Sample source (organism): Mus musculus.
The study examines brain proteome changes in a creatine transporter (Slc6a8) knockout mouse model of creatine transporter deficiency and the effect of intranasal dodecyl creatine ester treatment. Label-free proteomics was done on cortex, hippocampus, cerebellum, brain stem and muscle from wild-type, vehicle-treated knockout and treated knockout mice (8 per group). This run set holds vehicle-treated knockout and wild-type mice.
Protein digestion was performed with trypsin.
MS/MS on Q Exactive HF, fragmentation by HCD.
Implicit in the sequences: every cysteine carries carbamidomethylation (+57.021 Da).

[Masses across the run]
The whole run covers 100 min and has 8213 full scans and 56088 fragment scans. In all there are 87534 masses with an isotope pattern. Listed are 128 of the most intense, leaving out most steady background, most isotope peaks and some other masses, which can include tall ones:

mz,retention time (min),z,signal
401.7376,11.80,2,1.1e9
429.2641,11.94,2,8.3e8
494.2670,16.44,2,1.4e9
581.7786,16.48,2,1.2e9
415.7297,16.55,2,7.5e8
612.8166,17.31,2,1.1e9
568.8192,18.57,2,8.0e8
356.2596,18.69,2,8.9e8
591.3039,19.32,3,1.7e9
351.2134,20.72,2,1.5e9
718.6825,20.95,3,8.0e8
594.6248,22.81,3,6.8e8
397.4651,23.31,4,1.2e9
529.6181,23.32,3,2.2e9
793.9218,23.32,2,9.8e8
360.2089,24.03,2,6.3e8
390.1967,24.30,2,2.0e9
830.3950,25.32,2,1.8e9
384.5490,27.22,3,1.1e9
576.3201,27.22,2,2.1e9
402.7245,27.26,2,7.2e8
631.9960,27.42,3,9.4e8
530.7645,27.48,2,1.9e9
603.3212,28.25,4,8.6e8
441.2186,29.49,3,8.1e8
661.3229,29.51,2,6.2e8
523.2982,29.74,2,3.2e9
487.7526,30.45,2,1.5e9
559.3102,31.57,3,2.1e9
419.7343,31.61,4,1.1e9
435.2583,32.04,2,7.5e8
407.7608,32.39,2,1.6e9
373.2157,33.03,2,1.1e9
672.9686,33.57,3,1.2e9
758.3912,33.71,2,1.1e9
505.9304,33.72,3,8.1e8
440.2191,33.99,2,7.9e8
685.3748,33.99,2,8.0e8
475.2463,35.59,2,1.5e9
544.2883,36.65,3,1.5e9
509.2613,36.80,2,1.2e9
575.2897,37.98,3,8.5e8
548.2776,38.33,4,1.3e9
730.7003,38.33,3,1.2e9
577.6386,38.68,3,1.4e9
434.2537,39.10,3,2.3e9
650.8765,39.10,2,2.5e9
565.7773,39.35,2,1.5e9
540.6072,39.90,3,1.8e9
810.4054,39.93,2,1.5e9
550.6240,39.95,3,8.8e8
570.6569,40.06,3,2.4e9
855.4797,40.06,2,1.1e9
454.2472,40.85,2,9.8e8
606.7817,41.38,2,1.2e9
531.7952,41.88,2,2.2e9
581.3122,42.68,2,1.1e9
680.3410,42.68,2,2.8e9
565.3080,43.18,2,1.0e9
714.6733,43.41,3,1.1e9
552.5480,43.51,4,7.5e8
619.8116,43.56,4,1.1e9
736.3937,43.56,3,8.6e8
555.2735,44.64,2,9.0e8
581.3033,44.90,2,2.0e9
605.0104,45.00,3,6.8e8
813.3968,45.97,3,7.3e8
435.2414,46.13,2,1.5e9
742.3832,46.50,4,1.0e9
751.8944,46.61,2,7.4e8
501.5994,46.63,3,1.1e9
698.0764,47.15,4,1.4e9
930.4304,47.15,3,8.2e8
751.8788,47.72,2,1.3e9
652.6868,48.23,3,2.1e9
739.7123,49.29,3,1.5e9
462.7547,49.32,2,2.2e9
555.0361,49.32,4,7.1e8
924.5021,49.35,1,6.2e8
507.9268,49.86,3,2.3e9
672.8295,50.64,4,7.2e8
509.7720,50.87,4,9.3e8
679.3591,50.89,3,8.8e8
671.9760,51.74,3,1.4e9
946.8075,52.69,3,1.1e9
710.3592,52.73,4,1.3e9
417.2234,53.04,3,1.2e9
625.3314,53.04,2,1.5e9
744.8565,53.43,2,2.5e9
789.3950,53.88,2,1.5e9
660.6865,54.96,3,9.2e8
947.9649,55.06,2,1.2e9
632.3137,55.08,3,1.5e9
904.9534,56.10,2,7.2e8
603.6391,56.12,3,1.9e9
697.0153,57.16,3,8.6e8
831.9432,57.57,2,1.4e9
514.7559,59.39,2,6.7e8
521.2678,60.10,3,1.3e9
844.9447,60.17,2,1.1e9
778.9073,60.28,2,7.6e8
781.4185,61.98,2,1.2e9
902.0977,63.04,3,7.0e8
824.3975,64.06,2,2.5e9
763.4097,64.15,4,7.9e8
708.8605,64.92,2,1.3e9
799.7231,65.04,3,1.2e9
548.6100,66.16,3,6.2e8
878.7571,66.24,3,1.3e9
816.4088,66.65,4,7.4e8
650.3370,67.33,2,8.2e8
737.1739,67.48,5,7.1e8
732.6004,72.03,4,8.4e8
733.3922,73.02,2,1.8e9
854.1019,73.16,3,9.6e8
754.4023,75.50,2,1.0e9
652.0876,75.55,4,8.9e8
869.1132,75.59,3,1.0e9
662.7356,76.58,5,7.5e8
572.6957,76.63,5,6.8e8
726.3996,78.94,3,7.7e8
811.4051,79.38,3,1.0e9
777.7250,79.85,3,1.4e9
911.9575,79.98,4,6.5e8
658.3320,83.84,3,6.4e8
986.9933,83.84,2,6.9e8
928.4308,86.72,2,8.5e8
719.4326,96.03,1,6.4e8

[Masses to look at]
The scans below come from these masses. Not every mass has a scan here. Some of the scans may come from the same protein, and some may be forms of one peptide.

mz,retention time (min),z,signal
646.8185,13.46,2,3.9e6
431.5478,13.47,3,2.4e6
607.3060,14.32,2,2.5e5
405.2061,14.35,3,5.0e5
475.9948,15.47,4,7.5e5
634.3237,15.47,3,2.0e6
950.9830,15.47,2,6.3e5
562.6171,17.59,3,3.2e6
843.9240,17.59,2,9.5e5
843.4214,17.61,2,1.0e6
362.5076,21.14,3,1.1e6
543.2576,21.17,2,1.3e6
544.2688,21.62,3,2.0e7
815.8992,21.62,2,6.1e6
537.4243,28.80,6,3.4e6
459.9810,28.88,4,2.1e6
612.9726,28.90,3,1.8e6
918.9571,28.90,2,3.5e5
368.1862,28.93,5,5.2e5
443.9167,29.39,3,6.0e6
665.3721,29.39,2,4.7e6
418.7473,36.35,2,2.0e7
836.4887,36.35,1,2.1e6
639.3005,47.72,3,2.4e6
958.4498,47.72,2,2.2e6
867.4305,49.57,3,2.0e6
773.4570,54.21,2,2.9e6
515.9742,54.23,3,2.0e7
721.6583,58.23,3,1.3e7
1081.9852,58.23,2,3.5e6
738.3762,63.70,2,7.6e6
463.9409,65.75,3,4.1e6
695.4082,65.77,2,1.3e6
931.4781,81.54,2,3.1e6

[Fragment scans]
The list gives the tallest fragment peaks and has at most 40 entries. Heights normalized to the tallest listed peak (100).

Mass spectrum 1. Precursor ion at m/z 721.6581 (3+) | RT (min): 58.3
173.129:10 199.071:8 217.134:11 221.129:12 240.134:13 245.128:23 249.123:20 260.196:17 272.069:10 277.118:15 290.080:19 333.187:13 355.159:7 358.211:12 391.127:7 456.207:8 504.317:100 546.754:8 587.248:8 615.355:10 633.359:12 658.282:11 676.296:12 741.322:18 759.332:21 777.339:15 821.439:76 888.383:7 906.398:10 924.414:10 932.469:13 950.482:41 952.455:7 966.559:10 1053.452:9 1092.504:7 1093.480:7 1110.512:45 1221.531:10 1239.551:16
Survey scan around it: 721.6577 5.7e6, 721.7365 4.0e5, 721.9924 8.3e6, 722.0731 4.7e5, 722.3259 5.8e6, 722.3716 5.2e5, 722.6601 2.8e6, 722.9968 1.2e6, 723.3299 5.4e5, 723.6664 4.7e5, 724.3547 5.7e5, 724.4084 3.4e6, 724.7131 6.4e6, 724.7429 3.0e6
Assigned peaks:
m/z 217.134: internal PF-CO
m/z 221.129: internal TF-CO
m/z 240.134: b2-H2O
m/z 245.128: internal PF
m/z 249.123: internal TF
m/z 260.196: y2
m/z 272.069: internal EC-H2O
m/z 277.118: internal FE
m/z 290.080: internal EC
m/z 355.159: b3-H2O
m/z 358.211: internal PFI
m/z 391.127: internal CET
m/z 456.207: b4-H2O
m/z 504.317: y4
m/z 546.754: y9-H2O^2
m/z 587.248: b5-H2O
m/z 615.355: y5-H2O
m/z 633.359: y5
m/z 658.282: b6-H2O
m/z 676.296: b6
m/z 759.332: b7-H2O
m/z 777.339: b7
m/z 821.439: y7
m/z 906.398: b8-H2O
m/z 924.414: b8
m/z 932.469: y8-H2O
m/z 950.482: y8
m/z 1053.452: b9
m/z 1092.504: y9-H2O
m/z 1093.480: y9-NH3
m/z 1110.512: y9
m/z 1239.551: y10
Best match: EKDTMATFECETSEPFIK
Match confidence: 99%
From: Titin (Ttn, A2ASS6)

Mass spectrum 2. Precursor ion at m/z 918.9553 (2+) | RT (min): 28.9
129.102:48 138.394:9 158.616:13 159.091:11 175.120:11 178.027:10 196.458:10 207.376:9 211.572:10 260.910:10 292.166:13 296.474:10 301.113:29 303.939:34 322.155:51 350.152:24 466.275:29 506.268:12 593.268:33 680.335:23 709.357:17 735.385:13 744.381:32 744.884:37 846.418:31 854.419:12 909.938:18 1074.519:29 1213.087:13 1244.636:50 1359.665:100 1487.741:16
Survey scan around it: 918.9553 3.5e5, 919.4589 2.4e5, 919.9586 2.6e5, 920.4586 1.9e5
Assigned peaks:
m/z 159.091: imm W
m/z 175.120: y1
m/z 292.166: internal YK
m/z 322.155: a2
m/z 350.152: b2
m/z 466.275: y3
m/z 593.268: b4
m/z 680.335: y12^2
m/z 709.357: y6
m/z 735.385: y13-H2O^2
m/z 744.381: y13^2
m/z 744.884: y13^2 iso1
m/z 846.418: y7
m/z 909.938: p-H2O^2
m/z 1074.519: y9
m/z 1244.636: y11
m/z 1359.665: y12
m/z 1487.741: y13
Best match: WYKDGIEVHAGDKYR
Match confidence: 99%
From: Titin (Ttn, A2ASS6)

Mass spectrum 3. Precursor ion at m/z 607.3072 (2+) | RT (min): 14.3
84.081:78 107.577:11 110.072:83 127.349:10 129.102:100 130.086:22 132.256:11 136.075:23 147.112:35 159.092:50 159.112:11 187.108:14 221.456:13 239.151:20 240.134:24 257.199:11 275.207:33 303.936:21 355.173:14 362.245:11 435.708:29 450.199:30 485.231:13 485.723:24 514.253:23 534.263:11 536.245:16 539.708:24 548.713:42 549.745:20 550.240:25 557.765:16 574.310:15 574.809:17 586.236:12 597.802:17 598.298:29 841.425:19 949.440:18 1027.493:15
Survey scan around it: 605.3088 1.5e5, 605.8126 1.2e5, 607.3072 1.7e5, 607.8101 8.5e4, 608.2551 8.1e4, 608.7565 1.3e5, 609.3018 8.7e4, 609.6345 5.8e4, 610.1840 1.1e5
Assigned peaks:
m/z 84.081: imm K-NH3
m/z 129.102: y1-H2O
m/z 130.086: y1-NH3
m/z 136.075: imm Y
m/z 147.112: y1
m/z 159.092: imm W
m/z 159.112: a2
m/z 187.108: b2
m/z 275.207: y2
m/z 355.173: b3-H2O
m/z 514.253: y7^2
m/z 534.263: b8^2
m/z 536.245: b4
m/z 557.765: y8^2
m/z 598.298: p-H2O^2
m/z 841.425: y6
m/z 1027.493: y7
Best match: VSWYCKDKK
Match confidence: 99%
From: Titin (Ttn, A2ASS6)

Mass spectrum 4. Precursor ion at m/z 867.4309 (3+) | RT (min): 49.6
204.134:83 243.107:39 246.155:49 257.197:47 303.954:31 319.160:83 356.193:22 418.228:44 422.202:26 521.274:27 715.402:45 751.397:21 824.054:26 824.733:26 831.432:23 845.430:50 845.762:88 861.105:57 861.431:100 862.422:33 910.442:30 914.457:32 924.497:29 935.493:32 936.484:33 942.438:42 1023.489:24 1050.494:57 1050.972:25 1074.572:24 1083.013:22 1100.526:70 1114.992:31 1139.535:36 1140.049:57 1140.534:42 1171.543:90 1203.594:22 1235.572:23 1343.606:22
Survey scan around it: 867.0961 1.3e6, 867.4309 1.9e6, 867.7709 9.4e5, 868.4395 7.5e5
Assigned peaks:
m/z 204.134: y2
m/z 243.107: b2
m/z 319.160: y3
m/z 356.193: b3
m/z 418.228: y4
m/z 751.397: y7
m/z 861.431: p-NH3^3
m/z 914.457: y8
m/z 1083.013: b19-NH3^2
m/z 1100.526: y10
m/z 1343.606: y12
Best match: QNLTVKDVTKEDQGEYSFVVDGK as its M+1 isotope
Match confidence: 85%
From: Titin (Ttn, A2ASS6)

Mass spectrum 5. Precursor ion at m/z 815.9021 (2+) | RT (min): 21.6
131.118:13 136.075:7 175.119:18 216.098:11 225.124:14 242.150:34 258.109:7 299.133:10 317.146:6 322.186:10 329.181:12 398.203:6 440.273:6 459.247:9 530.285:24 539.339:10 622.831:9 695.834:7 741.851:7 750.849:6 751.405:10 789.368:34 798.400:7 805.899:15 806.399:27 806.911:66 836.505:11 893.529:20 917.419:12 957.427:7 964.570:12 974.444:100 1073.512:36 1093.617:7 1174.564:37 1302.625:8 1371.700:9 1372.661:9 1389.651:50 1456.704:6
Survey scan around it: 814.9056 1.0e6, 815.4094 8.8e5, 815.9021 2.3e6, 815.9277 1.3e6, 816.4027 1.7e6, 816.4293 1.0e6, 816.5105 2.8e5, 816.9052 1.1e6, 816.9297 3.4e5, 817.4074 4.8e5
Assigned peaks:
m/z 175.119: y1
m/z 216.098: internal QS
m/z 225.124: b2-NH3
m/z 242.150: b2
m/z 299.133: internal SQT-H2O
m/z 317.146: internal SQT
m/z 322.186: y2
m/z 329.181: b3
m/z 459.247: y3
m/z 530.285: y4
m/z 750.849: y14-NH3^2
m/z 789.368: y7
m/z 917.419: y8
m/z 957.427: y9-NH3
m/z 974.444: y9
m/z 1073.512: y10
m/z 1174.564: y11
m/z 1302.625: y12
m/z 1389.651: y13
m/z 1456.704: b14
Best match: IQSQTVGQGSDAHFR
Match confidence: 99%
From: Titin (Ttn, A2ASS6)
Likely interfering peptide: QEYDEAGPSIVHRK (2+), giving b2 258.109, y3 440.273, y4 539.339, y7 836.505, y8 893.529, y9 964.570, y10 1093.617, y12 1371.700

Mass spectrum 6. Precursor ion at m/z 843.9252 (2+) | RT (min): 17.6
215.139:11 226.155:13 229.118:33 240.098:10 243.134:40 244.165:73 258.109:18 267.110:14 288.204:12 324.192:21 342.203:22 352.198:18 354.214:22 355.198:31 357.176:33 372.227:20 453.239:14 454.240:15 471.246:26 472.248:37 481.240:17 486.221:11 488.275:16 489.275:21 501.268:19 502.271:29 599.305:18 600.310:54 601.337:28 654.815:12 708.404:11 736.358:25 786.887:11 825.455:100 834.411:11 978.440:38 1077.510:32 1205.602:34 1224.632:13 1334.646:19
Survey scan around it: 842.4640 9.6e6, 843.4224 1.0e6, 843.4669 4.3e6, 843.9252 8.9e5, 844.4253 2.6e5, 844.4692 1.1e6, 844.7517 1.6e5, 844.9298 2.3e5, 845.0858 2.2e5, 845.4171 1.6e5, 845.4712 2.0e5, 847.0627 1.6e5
Assigned peaks:
m/z 215.139: b2
m/z 288.204: y2
m/z 352.198: b3
m/z 481.240: b4
m/z 708.404: b6
m/z 736.358: y12^2
m/z 786.887: y13^2
m/z 834.411: p-H2O^2
m/z 978.440: y8
m/z 1077.510: y9
m/z 1205.602: y10
m/z 1334.646: y11
Best match: ITHEKVSEESEELR as its M+1 isotope
Match confidence: 99%
From: Titin (Ttn, A2ASS6)

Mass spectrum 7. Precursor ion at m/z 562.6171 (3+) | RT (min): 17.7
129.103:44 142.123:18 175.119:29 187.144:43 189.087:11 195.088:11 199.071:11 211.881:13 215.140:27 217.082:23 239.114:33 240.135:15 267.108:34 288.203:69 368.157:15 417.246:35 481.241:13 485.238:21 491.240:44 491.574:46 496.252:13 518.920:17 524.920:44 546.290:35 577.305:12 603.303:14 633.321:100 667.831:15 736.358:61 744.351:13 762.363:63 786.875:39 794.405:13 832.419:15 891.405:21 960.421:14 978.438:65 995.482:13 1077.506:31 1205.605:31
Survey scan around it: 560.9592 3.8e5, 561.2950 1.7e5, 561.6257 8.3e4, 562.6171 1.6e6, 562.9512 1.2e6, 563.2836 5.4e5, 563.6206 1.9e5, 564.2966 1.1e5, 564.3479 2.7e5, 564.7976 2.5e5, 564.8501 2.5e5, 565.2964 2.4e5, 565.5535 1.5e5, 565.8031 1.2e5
Assigned peaks:
m/z 175.119: y1
m/z 187.144: a2
m/z 189.087: internal SE-CO
m/z 199.071: internal SE-H2O
m/z 215.140: b2
m/z 217.082: internal SE
m/z 239.114: internal TH
m/z 267.108: internal HE
m/z 288.203: y2
m/z 368.157: internal THE
m/z 417.246: y3
m/z 481.241: b4
m/z 491.240: y12^3
m/z 491.574: y12^3 iso1
m/z 496.252: internal THEK
m/z 524.920: y13^3
m/z 546.290: y4
m/z 603.303: y10^2
m/z 633.321: y5
m/z 667.831: y11^2
m/z 736.358: y12^2
m/z 744.351: y6-H2O
m/z 762.363: y6
m/z 786.875: y13^2
m/z 891.405: y7
m/z 960.421: y8-H2O
m/z 978.438: y8
m/z 1077.506: y9
m/z 1205.605: y10
Best match: ITHEKVSEESEELR
Match confidence: 99%
From: Titin (Ttn, A2ASS6)

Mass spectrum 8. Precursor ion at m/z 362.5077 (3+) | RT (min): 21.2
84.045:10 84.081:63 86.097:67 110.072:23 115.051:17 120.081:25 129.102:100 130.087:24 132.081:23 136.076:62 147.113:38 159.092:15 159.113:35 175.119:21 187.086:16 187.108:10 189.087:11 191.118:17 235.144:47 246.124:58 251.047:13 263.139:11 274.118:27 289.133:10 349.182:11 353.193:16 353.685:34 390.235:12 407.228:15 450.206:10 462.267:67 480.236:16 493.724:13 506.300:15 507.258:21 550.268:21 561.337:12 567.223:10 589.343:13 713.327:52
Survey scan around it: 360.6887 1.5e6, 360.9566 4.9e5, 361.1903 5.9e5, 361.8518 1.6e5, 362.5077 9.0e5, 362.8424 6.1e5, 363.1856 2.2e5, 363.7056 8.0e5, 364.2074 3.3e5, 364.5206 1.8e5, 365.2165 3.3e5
Against scan 3, this peptide measures about 128.10 Da lighter. Recurring here: that scan's b2 and y1. Moved by the same mass, divided by the ion's charge: that scan's y6 to 713.327 (y5 here), y7^2 to 450.206 (y6^2 here), y8^2 to 493.724 (y7^2 here).
Assigned peaks:
m/z 84.081: imm K-NH3
m/z 129.102: y1-H2O
m/z 130.087: y1-NH3
m/z 136.076: imm Y
m/z 147.113: y1
m/z 159.092: imm W
m/z 159.113: a2
m/z 187.108: b2
m/z 390.235: y3
m/z 450.206: y6^2
m/z 493.724: y7^2
m/z 550.268: y4
m/z 567.223: internal YCKD
m/z 713.327: y5
Best match: VSWYCKDK
Match confidence: 99%
From: Titin (Ttn, A2ASS6)

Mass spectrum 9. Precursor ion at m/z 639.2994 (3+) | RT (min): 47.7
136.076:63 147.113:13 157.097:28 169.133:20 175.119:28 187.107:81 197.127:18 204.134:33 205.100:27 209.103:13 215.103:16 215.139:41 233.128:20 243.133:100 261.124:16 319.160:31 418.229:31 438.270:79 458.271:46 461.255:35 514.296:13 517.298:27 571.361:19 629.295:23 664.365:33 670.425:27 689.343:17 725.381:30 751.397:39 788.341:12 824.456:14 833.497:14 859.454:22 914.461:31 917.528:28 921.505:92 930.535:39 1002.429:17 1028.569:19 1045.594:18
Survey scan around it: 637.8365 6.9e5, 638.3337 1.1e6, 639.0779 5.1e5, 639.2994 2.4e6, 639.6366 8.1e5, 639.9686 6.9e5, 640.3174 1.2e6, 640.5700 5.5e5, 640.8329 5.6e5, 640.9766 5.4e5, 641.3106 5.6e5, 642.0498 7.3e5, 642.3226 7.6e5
Assigned peaks:
m/z 136.076: imm Y
m/z 147.113: y1
m/z 187.107: a2
m/z 204.134: y2
m/z 215.103: b2
m/z 319.160: y3
m/z 418.229: y4
m/z 517.298: y5
m/z 664.365: y6
m/z 751.397: y7
m/z 914.461: y8
m/z 1002.429: b9
Best match: DVTKEDQGEYSFVVDGK
Match confidence: 99%
From: Titin (Ttn, A2ASS6)

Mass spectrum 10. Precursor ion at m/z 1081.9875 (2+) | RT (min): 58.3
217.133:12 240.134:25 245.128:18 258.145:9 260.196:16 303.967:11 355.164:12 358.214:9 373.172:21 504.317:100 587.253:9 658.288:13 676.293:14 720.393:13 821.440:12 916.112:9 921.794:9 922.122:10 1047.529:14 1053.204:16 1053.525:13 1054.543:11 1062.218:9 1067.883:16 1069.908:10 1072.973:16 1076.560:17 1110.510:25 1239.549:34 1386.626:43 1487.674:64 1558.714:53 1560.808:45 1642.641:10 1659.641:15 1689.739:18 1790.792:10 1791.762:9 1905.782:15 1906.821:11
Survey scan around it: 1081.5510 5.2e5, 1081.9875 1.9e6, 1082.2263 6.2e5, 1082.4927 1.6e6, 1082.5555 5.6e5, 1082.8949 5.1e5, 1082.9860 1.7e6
Same neutral mass as scan 1, at another charge and at about the same time. Shared peaks include that scan's b6, y2, y4, y7, y9 and y10.
Assigned peaks:
m/z 217.133: internal PF-CO
m/z 240.134: b2-H2O
m/z 245.128: internal PF
m/z 258.145: b2
m/z 260.196: y2
m/z 355.164: b3-H2O
m/z 358.214: internal PFI
m/z 373.172: b3
m/z 504.317: y4
m/z 587.253: b5-H2O
m/z 658.288: b6-H2O
m/z 676.293: b6
m/z 720.393: y6
m/z 821.440: y7
m/z 1072.973: p-H2O^2
m/z 1110.510: y9
m/z 1239.549: y10
m/z 1386.626: y11
m/z 1487.674: y12
m/z 1558.714: y13
m/z 1642.641: b14-NH3
m/z 1659.641: b14
m/z 1689.739: y14
m/z 1790.792: y15
Best match: EKDTMATFECETSEPFIK
Match confidence: 99%
From: Titin (Ttn, A2ASS6)

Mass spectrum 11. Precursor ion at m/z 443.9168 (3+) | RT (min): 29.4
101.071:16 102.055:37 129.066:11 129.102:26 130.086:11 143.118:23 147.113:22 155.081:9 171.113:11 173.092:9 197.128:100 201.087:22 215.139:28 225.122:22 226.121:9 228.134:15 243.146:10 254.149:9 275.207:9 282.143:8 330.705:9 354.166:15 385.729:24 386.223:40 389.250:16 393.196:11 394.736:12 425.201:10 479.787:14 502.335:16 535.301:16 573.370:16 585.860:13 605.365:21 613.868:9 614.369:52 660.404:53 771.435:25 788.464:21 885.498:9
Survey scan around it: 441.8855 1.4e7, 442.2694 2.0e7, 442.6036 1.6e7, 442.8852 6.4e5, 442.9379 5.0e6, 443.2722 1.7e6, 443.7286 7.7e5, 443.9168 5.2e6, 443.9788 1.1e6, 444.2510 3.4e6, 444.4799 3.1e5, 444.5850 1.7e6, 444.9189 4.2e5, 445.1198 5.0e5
Assigned peaks:
m/z 101.071: imm Q
m/z 102.055: a1
m/z 129.102: y1-H2O
m/z 130.086: y1-NH3
m/z 143.118: internal AV-CO
m/z 147.113: y1
m/z 171.113: internal AV
m/z 173.092: internal EA-CO
m/z 201.087: internal EA
m/z 215.139: a2
m/z 225.122: b2-H2O
m/z 228.134: internal VQ
m/z 243.146: internal NK
m/z 275.207: y2
m/z 330.705: y6^2
m/z 354.166: b3-H2O
m/z 385.729: y7-H2O^2
m/z 386.223: y7-NH3^2
m/z 389.250: y3
m/z 394.736: y7^2
m/z 425.201: b4-H2O
m/z 479.787: y9^2
m/z 502.335: y4
m/z 535.301: y10-H2O^2
m/z 573.370: y5
m/z 660.404: y6
m/z 771.435: y7-NH3
m/z 788.464: y7
Best match: ELEAVQSAINKK
Match confidence: 99%
From: Titin (Ttn, A2ASS6)

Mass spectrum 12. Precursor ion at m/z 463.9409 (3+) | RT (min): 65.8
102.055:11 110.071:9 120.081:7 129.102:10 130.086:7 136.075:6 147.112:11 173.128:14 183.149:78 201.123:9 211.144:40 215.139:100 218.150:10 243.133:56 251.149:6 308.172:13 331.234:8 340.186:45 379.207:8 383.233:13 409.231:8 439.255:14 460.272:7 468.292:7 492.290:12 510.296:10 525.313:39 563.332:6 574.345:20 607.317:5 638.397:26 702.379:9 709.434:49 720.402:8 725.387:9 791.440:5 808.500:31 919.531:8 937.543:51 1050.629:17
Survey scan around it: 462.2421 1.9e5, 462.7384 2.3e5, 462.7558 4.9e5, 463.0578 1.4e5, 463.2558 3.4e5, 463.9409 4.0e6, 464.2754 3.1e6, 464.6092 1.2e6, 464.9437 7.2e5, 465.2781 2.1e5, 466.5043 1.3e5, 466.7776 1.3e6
Assigned peaks:
m/z 102.055: imm E
m/z 110.071: imm H
m/z 129.102: y1-H2O
m/z 130.086: y1-NH3
m/z 147.112: y1
m/z 183.149: internal PL-CO
m/z 201.123: y2-NH3
m/z 211.144: internal PL
m/z 215.139: a2
m/z 218.150: y2
m/z 243.133: b2
m/z 251.149: internal HL
m/z 308.172: internal LGH
m/z 331.234: y3
m/z 340.186: b3
m/z 379.207: internal ALGH
m/z 383.233: y11^3
m/z 439.255: internal PLEV
m/z 460.272: y9-H2O^2
m/z 468.292: y4
m/z 525.313: y5
m/z 574.345: y11^2
m/z 638.397: y6
m/z 709.434: y7
m/z 808.500: y8
m/z 919.531: y9-H2O
m/z 937.543: y9
m/z 1050.629: y10
Best match: IEPLEVALGHLAK
Match confidence: 99%
From: Titin (Ttn, A2ASS6)

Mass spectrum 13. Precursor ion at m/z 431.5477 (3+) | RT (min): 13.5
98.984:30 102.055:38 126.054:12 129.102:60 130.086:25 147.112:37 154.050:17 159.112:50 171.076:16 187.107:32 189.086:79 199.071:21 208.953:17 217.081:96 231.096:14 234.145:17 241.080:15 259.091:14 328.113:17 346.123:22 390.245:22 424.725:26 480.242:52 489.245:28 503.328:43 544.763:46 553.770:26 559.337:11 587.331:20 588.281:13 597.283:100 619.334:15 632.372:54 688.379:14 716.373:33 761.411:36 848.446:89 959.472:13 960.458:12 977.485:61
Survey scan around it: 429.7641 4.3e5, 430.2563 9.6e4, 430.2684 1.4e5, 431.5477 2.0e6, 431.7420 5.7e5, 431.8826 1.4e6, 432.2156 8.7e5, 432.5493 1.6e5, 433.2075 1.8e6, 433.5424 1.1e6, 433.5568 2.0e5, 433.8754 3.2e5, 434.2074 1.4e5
Assigned peaks:
m/z 102.055: imm E
m/z 129.102: y1-H2O
m/z 130.086: y1-NH3
m/z 147.112: y1
m/z 159.112: a2
m/z 187.107: b2
m/z 189.086: internal SE-CO
m/z 199.071: internal SE-H2O
m/z 217.081: internal SE
m/z 231.096: internal EE-CO
m/z 234.145: y2
m/z 241.080: internal EE-H2O
m/z 259.091: internal EE
m/z 328.113: internal SEE-H2O
m/z 346.123: internal SEE
m/z 390.245: y3
m/z 424.725: y7^2
m/z 480.242: y8-H2O^2
m/z 489.245: y8^2
m/z 503.328: y4
m/z 544.763: y9-H2O^2
m/z 553.770: y9^2
m/z 588.281: y10-H2O^2
m/z 597.283: y10^2
m/z 632.372: y5
m/z 761.411: y6
m/z 848.446: y7
m/z 959.472: y8-H2O
m/z 960.458: y8-NH3
m/z 977.485: y8
Best match: VSEESEELRSK
Match confidence: 99%
From: Titin (Ttn, A2ASS6)

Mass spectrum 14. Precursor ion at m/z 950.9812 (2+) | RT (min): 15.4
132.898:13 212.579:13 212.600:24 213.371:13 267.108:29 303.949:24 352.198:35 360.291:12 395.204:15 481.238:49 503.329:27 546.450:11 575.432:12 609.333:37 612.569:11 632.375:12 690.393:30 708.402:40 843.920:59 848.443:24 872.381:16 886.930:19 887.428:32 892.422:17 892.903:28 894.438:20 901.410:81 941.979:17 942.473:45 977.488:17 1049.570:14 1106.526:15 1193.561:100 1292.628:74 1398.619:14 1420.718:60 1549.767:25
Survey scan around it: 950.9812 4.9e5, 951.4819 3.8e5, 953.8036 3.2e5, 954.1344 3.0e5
Relative to scan 7, this peptide measures about 215.12 Da heavier. Shared peaks include scan 7's b4. Moved by the same mass: scan 7's y2 to 503.329 (y4 here), y3 to 632.375 (y5 here), y5 to 848.443 (y7 here), y6 to 977.488 (y8 here), y7 to 1106.526 (y9 here).
Assigned peaks:
m/z 267.108: internal HE
m/z 352.198: b3
m/z 395.204: internal HEK
m/z 481.238: b4
m/z 503.329: y4
m/z 609.333: b5
m/z 632.375: y5
m/z 690.393: b6-H2O
m/z 708.402: b6
m/z 843.920: y14^2
m/z 848.443: y7
m/z 894.438: y15^2
m/z 941.979: p-H2O^2
m/z 942.473: p-NH3^2
m/z 977.488: y8
m/z 1106.526: y9
m/z 1193.561: y10
m/z 1292.628: y11
m/z 1398.619: b12
m/z 1420.718: y12
m/z 1549.767: y13
Best match: ITHEKVSEESEELRSK
Match confidence: 99%
From: Titin (Ttn, A2ASS6)

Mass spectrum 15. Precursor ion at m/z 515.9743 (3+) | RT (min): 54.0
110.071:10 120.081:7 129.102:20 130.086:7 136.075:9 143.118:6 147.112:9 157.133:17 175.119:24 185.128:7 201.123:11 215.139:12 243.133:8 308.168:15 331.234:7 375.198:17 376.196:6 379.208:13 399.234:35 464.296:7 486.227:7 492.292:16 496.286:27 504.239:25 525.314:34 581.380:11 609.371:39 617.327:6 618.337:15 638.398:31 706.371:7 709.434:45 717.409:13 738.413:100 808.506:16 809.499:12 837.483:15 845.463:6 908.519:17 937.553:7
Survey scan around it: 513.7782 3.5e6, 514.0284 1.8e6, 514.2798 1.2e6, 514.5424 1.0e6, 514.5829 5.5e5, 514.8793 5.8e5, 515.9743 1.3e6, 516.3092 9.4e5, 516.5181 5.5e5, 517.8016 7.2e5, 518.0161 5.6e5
Against scan 12, this peptide measures about 156.10 Da heavier. The peaks in common include scan 12's y1, y3, y5, y6, y7, y8 and y9. Moved by the same mass: scan 12's b2 to 399.234 (b3 here), b3 to 496.286 (b4 here).
Assigned peaks:
m/z 110.071: imm H
m/z 129.102: y1-H2O
m/z 130.086: y1-NH3
m/z 147.112: y1
m/z 157.133: internal AL-CO
m/z 185.128: internal AL
m/z 201.123: y2-NH3
m/z 215.139: internal IE-CO
m/z 243.133: internal IE
m/z 331.234: y3
m/z 379.208: internal ALGH
m/z 399.234: b3
m/z 496.286: b4
m/z 525.314: y5
m/z 581.380: a5
m/z 609.371: b5
m/z 638.398: y6
m/z 709.434: y7
m/z 738.413: b6
m/z 808.506: y8
m/z 837.483: b7
m/z 908.519: b8
m/z 937.553: y9
Best match: RIEPLEVALGHLAK
Match confidence: 99%
From: Titin (Ttn, A2ASS6)

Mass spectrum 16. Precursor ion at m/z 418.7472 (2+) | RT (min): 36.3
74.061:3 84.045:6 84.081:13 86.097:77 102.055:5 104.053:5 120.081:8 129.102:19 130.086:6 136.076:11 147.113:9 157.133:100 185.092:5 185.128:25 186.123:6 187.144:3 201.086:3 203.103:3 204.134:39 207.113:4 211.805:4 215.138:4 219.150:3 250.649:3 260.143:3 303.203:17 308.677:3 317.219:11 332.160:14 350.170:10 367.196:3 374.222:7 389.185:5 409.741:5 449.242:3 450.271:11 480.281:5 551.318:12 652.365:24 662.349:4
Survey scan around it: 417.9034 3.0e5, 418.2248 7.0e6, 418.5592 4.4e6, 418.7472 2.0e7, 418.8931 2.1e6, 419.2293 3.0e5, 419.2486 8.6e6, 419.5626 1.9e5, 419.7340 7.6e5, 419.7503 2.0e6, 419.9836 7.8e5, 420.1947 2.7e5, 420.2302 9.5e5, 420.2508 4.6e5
Assigned peaks:
m/z 74.061: imm T
m/z 84.081: imm K-NH3
m/z 86.097: imm L/I
m/z 120.081: imm F
m/z 129.102: y1-H2O
m/z 130.086: y1-NH3
m/z 147.113: y1
m/z 157.133: a2
m/z 185.092: internal TT-H2O
m/z 185.128: b2
m/z 186.123: y2-H2O
m/z 187.144: internal LT-CO
m/z 203.103: internal TT
m/z 204.134: y2
m/z 215.138: internal LT
m/z 303.203: y3
m/z 332.160: internal TTF-H2O
m/z 350.170: internal TTF
m/z 374.222: y7-H2O^2
m/z 409.741: p-H2O^2
m/z 449.242: internal TTFV
m/z 450.271: y4
m/z 551.318: y5
m/z 652.365: y6
Best match: ALTTFVGK
Match confidence: 99%
From: Titin (Ttn, A2ASS6)

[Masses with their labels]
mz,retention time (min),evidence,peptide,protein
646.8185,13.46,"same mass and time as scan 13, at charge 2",VSEESEELRSK,Ttn
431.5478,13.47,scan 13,VSEESEELRSK,Ttn
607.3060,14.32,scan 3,VSWYCKDKK,Ttn
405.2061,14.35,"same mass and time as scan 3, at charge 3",VSWYCKDKK,Ttn
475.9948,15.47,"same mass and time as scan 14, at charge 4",ITHEKVSEESEELRSK,Ttn
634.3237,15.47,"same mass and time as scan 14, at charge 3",ITHEKVSEESEELRSK,Ttn
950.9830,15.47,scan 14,ITHEKVSEESEELRSK,Ttn
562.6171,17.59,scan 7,ITHEKVSEESEELR,Ttn
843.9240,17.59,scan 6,ITHEKVSEESEELR as its M+1 isotope,Ttn
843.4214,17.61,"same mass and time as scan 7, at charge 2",ITHEKVSEESEELR,Ttn
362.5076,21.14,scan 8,VSWYCKDK,Ttn
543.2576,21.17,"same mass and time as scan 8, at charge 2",VSWYCKDK,Ttn
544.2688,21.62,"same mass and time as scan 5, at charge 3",IQSQTVGQGSDAHFR,Ttn
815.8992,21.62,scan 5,IQSQTVGQGSDAHFR,Ttn
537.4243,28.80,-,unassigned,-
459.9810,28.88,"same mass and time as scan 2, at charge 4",WYKDGIEVHAGDKYR,Ttn
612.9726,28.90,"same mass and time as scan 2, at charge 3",WYKDGIEVHAGDKYR,Ttn
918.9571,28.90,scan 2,WYKDGIEVHAGDKYR,Ttn
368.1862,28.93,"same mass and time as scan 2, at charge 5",WYKDGIEVHAGDKYR,Ttn
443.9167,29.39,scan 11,ELEAVQSAINKK,Ttn
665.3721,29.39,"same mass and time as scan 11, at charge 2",ELEAVQSAINKK,Ttn
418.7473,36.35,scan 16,ALTTFVGK,Ttn
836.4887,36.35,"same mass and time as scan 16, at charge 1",ALTTFVGK,Ttn
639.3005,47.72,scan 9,DVTKEDQGEYSFVVDGK,Ttn
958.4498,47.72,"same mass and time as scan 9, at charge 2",DVTKEDQGEYSFVVDGK,Ttn
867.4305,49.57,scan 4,QNLTVKDVTKEDQGEYSFVVDGK as its M+1 isotope,Ttn
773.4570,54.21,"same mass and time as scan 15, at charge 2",RIEPLEVALGHLAK,Ttn
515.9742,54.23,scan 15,RIEPLEVALGHLAK,Ttn
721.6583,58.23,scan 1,EKDTMATFECETSEPFIK,Ttn
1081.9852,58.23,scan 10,EKDTMATFECETSEPFIK,Ttn
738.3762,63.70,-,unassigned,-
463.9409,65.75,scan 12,IEPLEVALGHLAK,Ttn
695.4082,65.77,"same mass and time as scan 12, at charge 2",IEPLEVALGHLAK,Ttn
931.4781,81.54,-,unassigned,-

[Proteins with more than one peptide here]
- Scans 1, 2, 3, 4, 5, 6, 7, 8, 9, 10, 11, 12, 13, 14, 15 and 16: 14 peptides of Titin (Ttn, A2ASS6). These scans cover residues 1991-2006, 2090-2104, 2193-2210, 2213-2227, 2327-2349, 3381-3389, 4349-4362, 4447-4454 and 4537-4548 of its 35213 residues.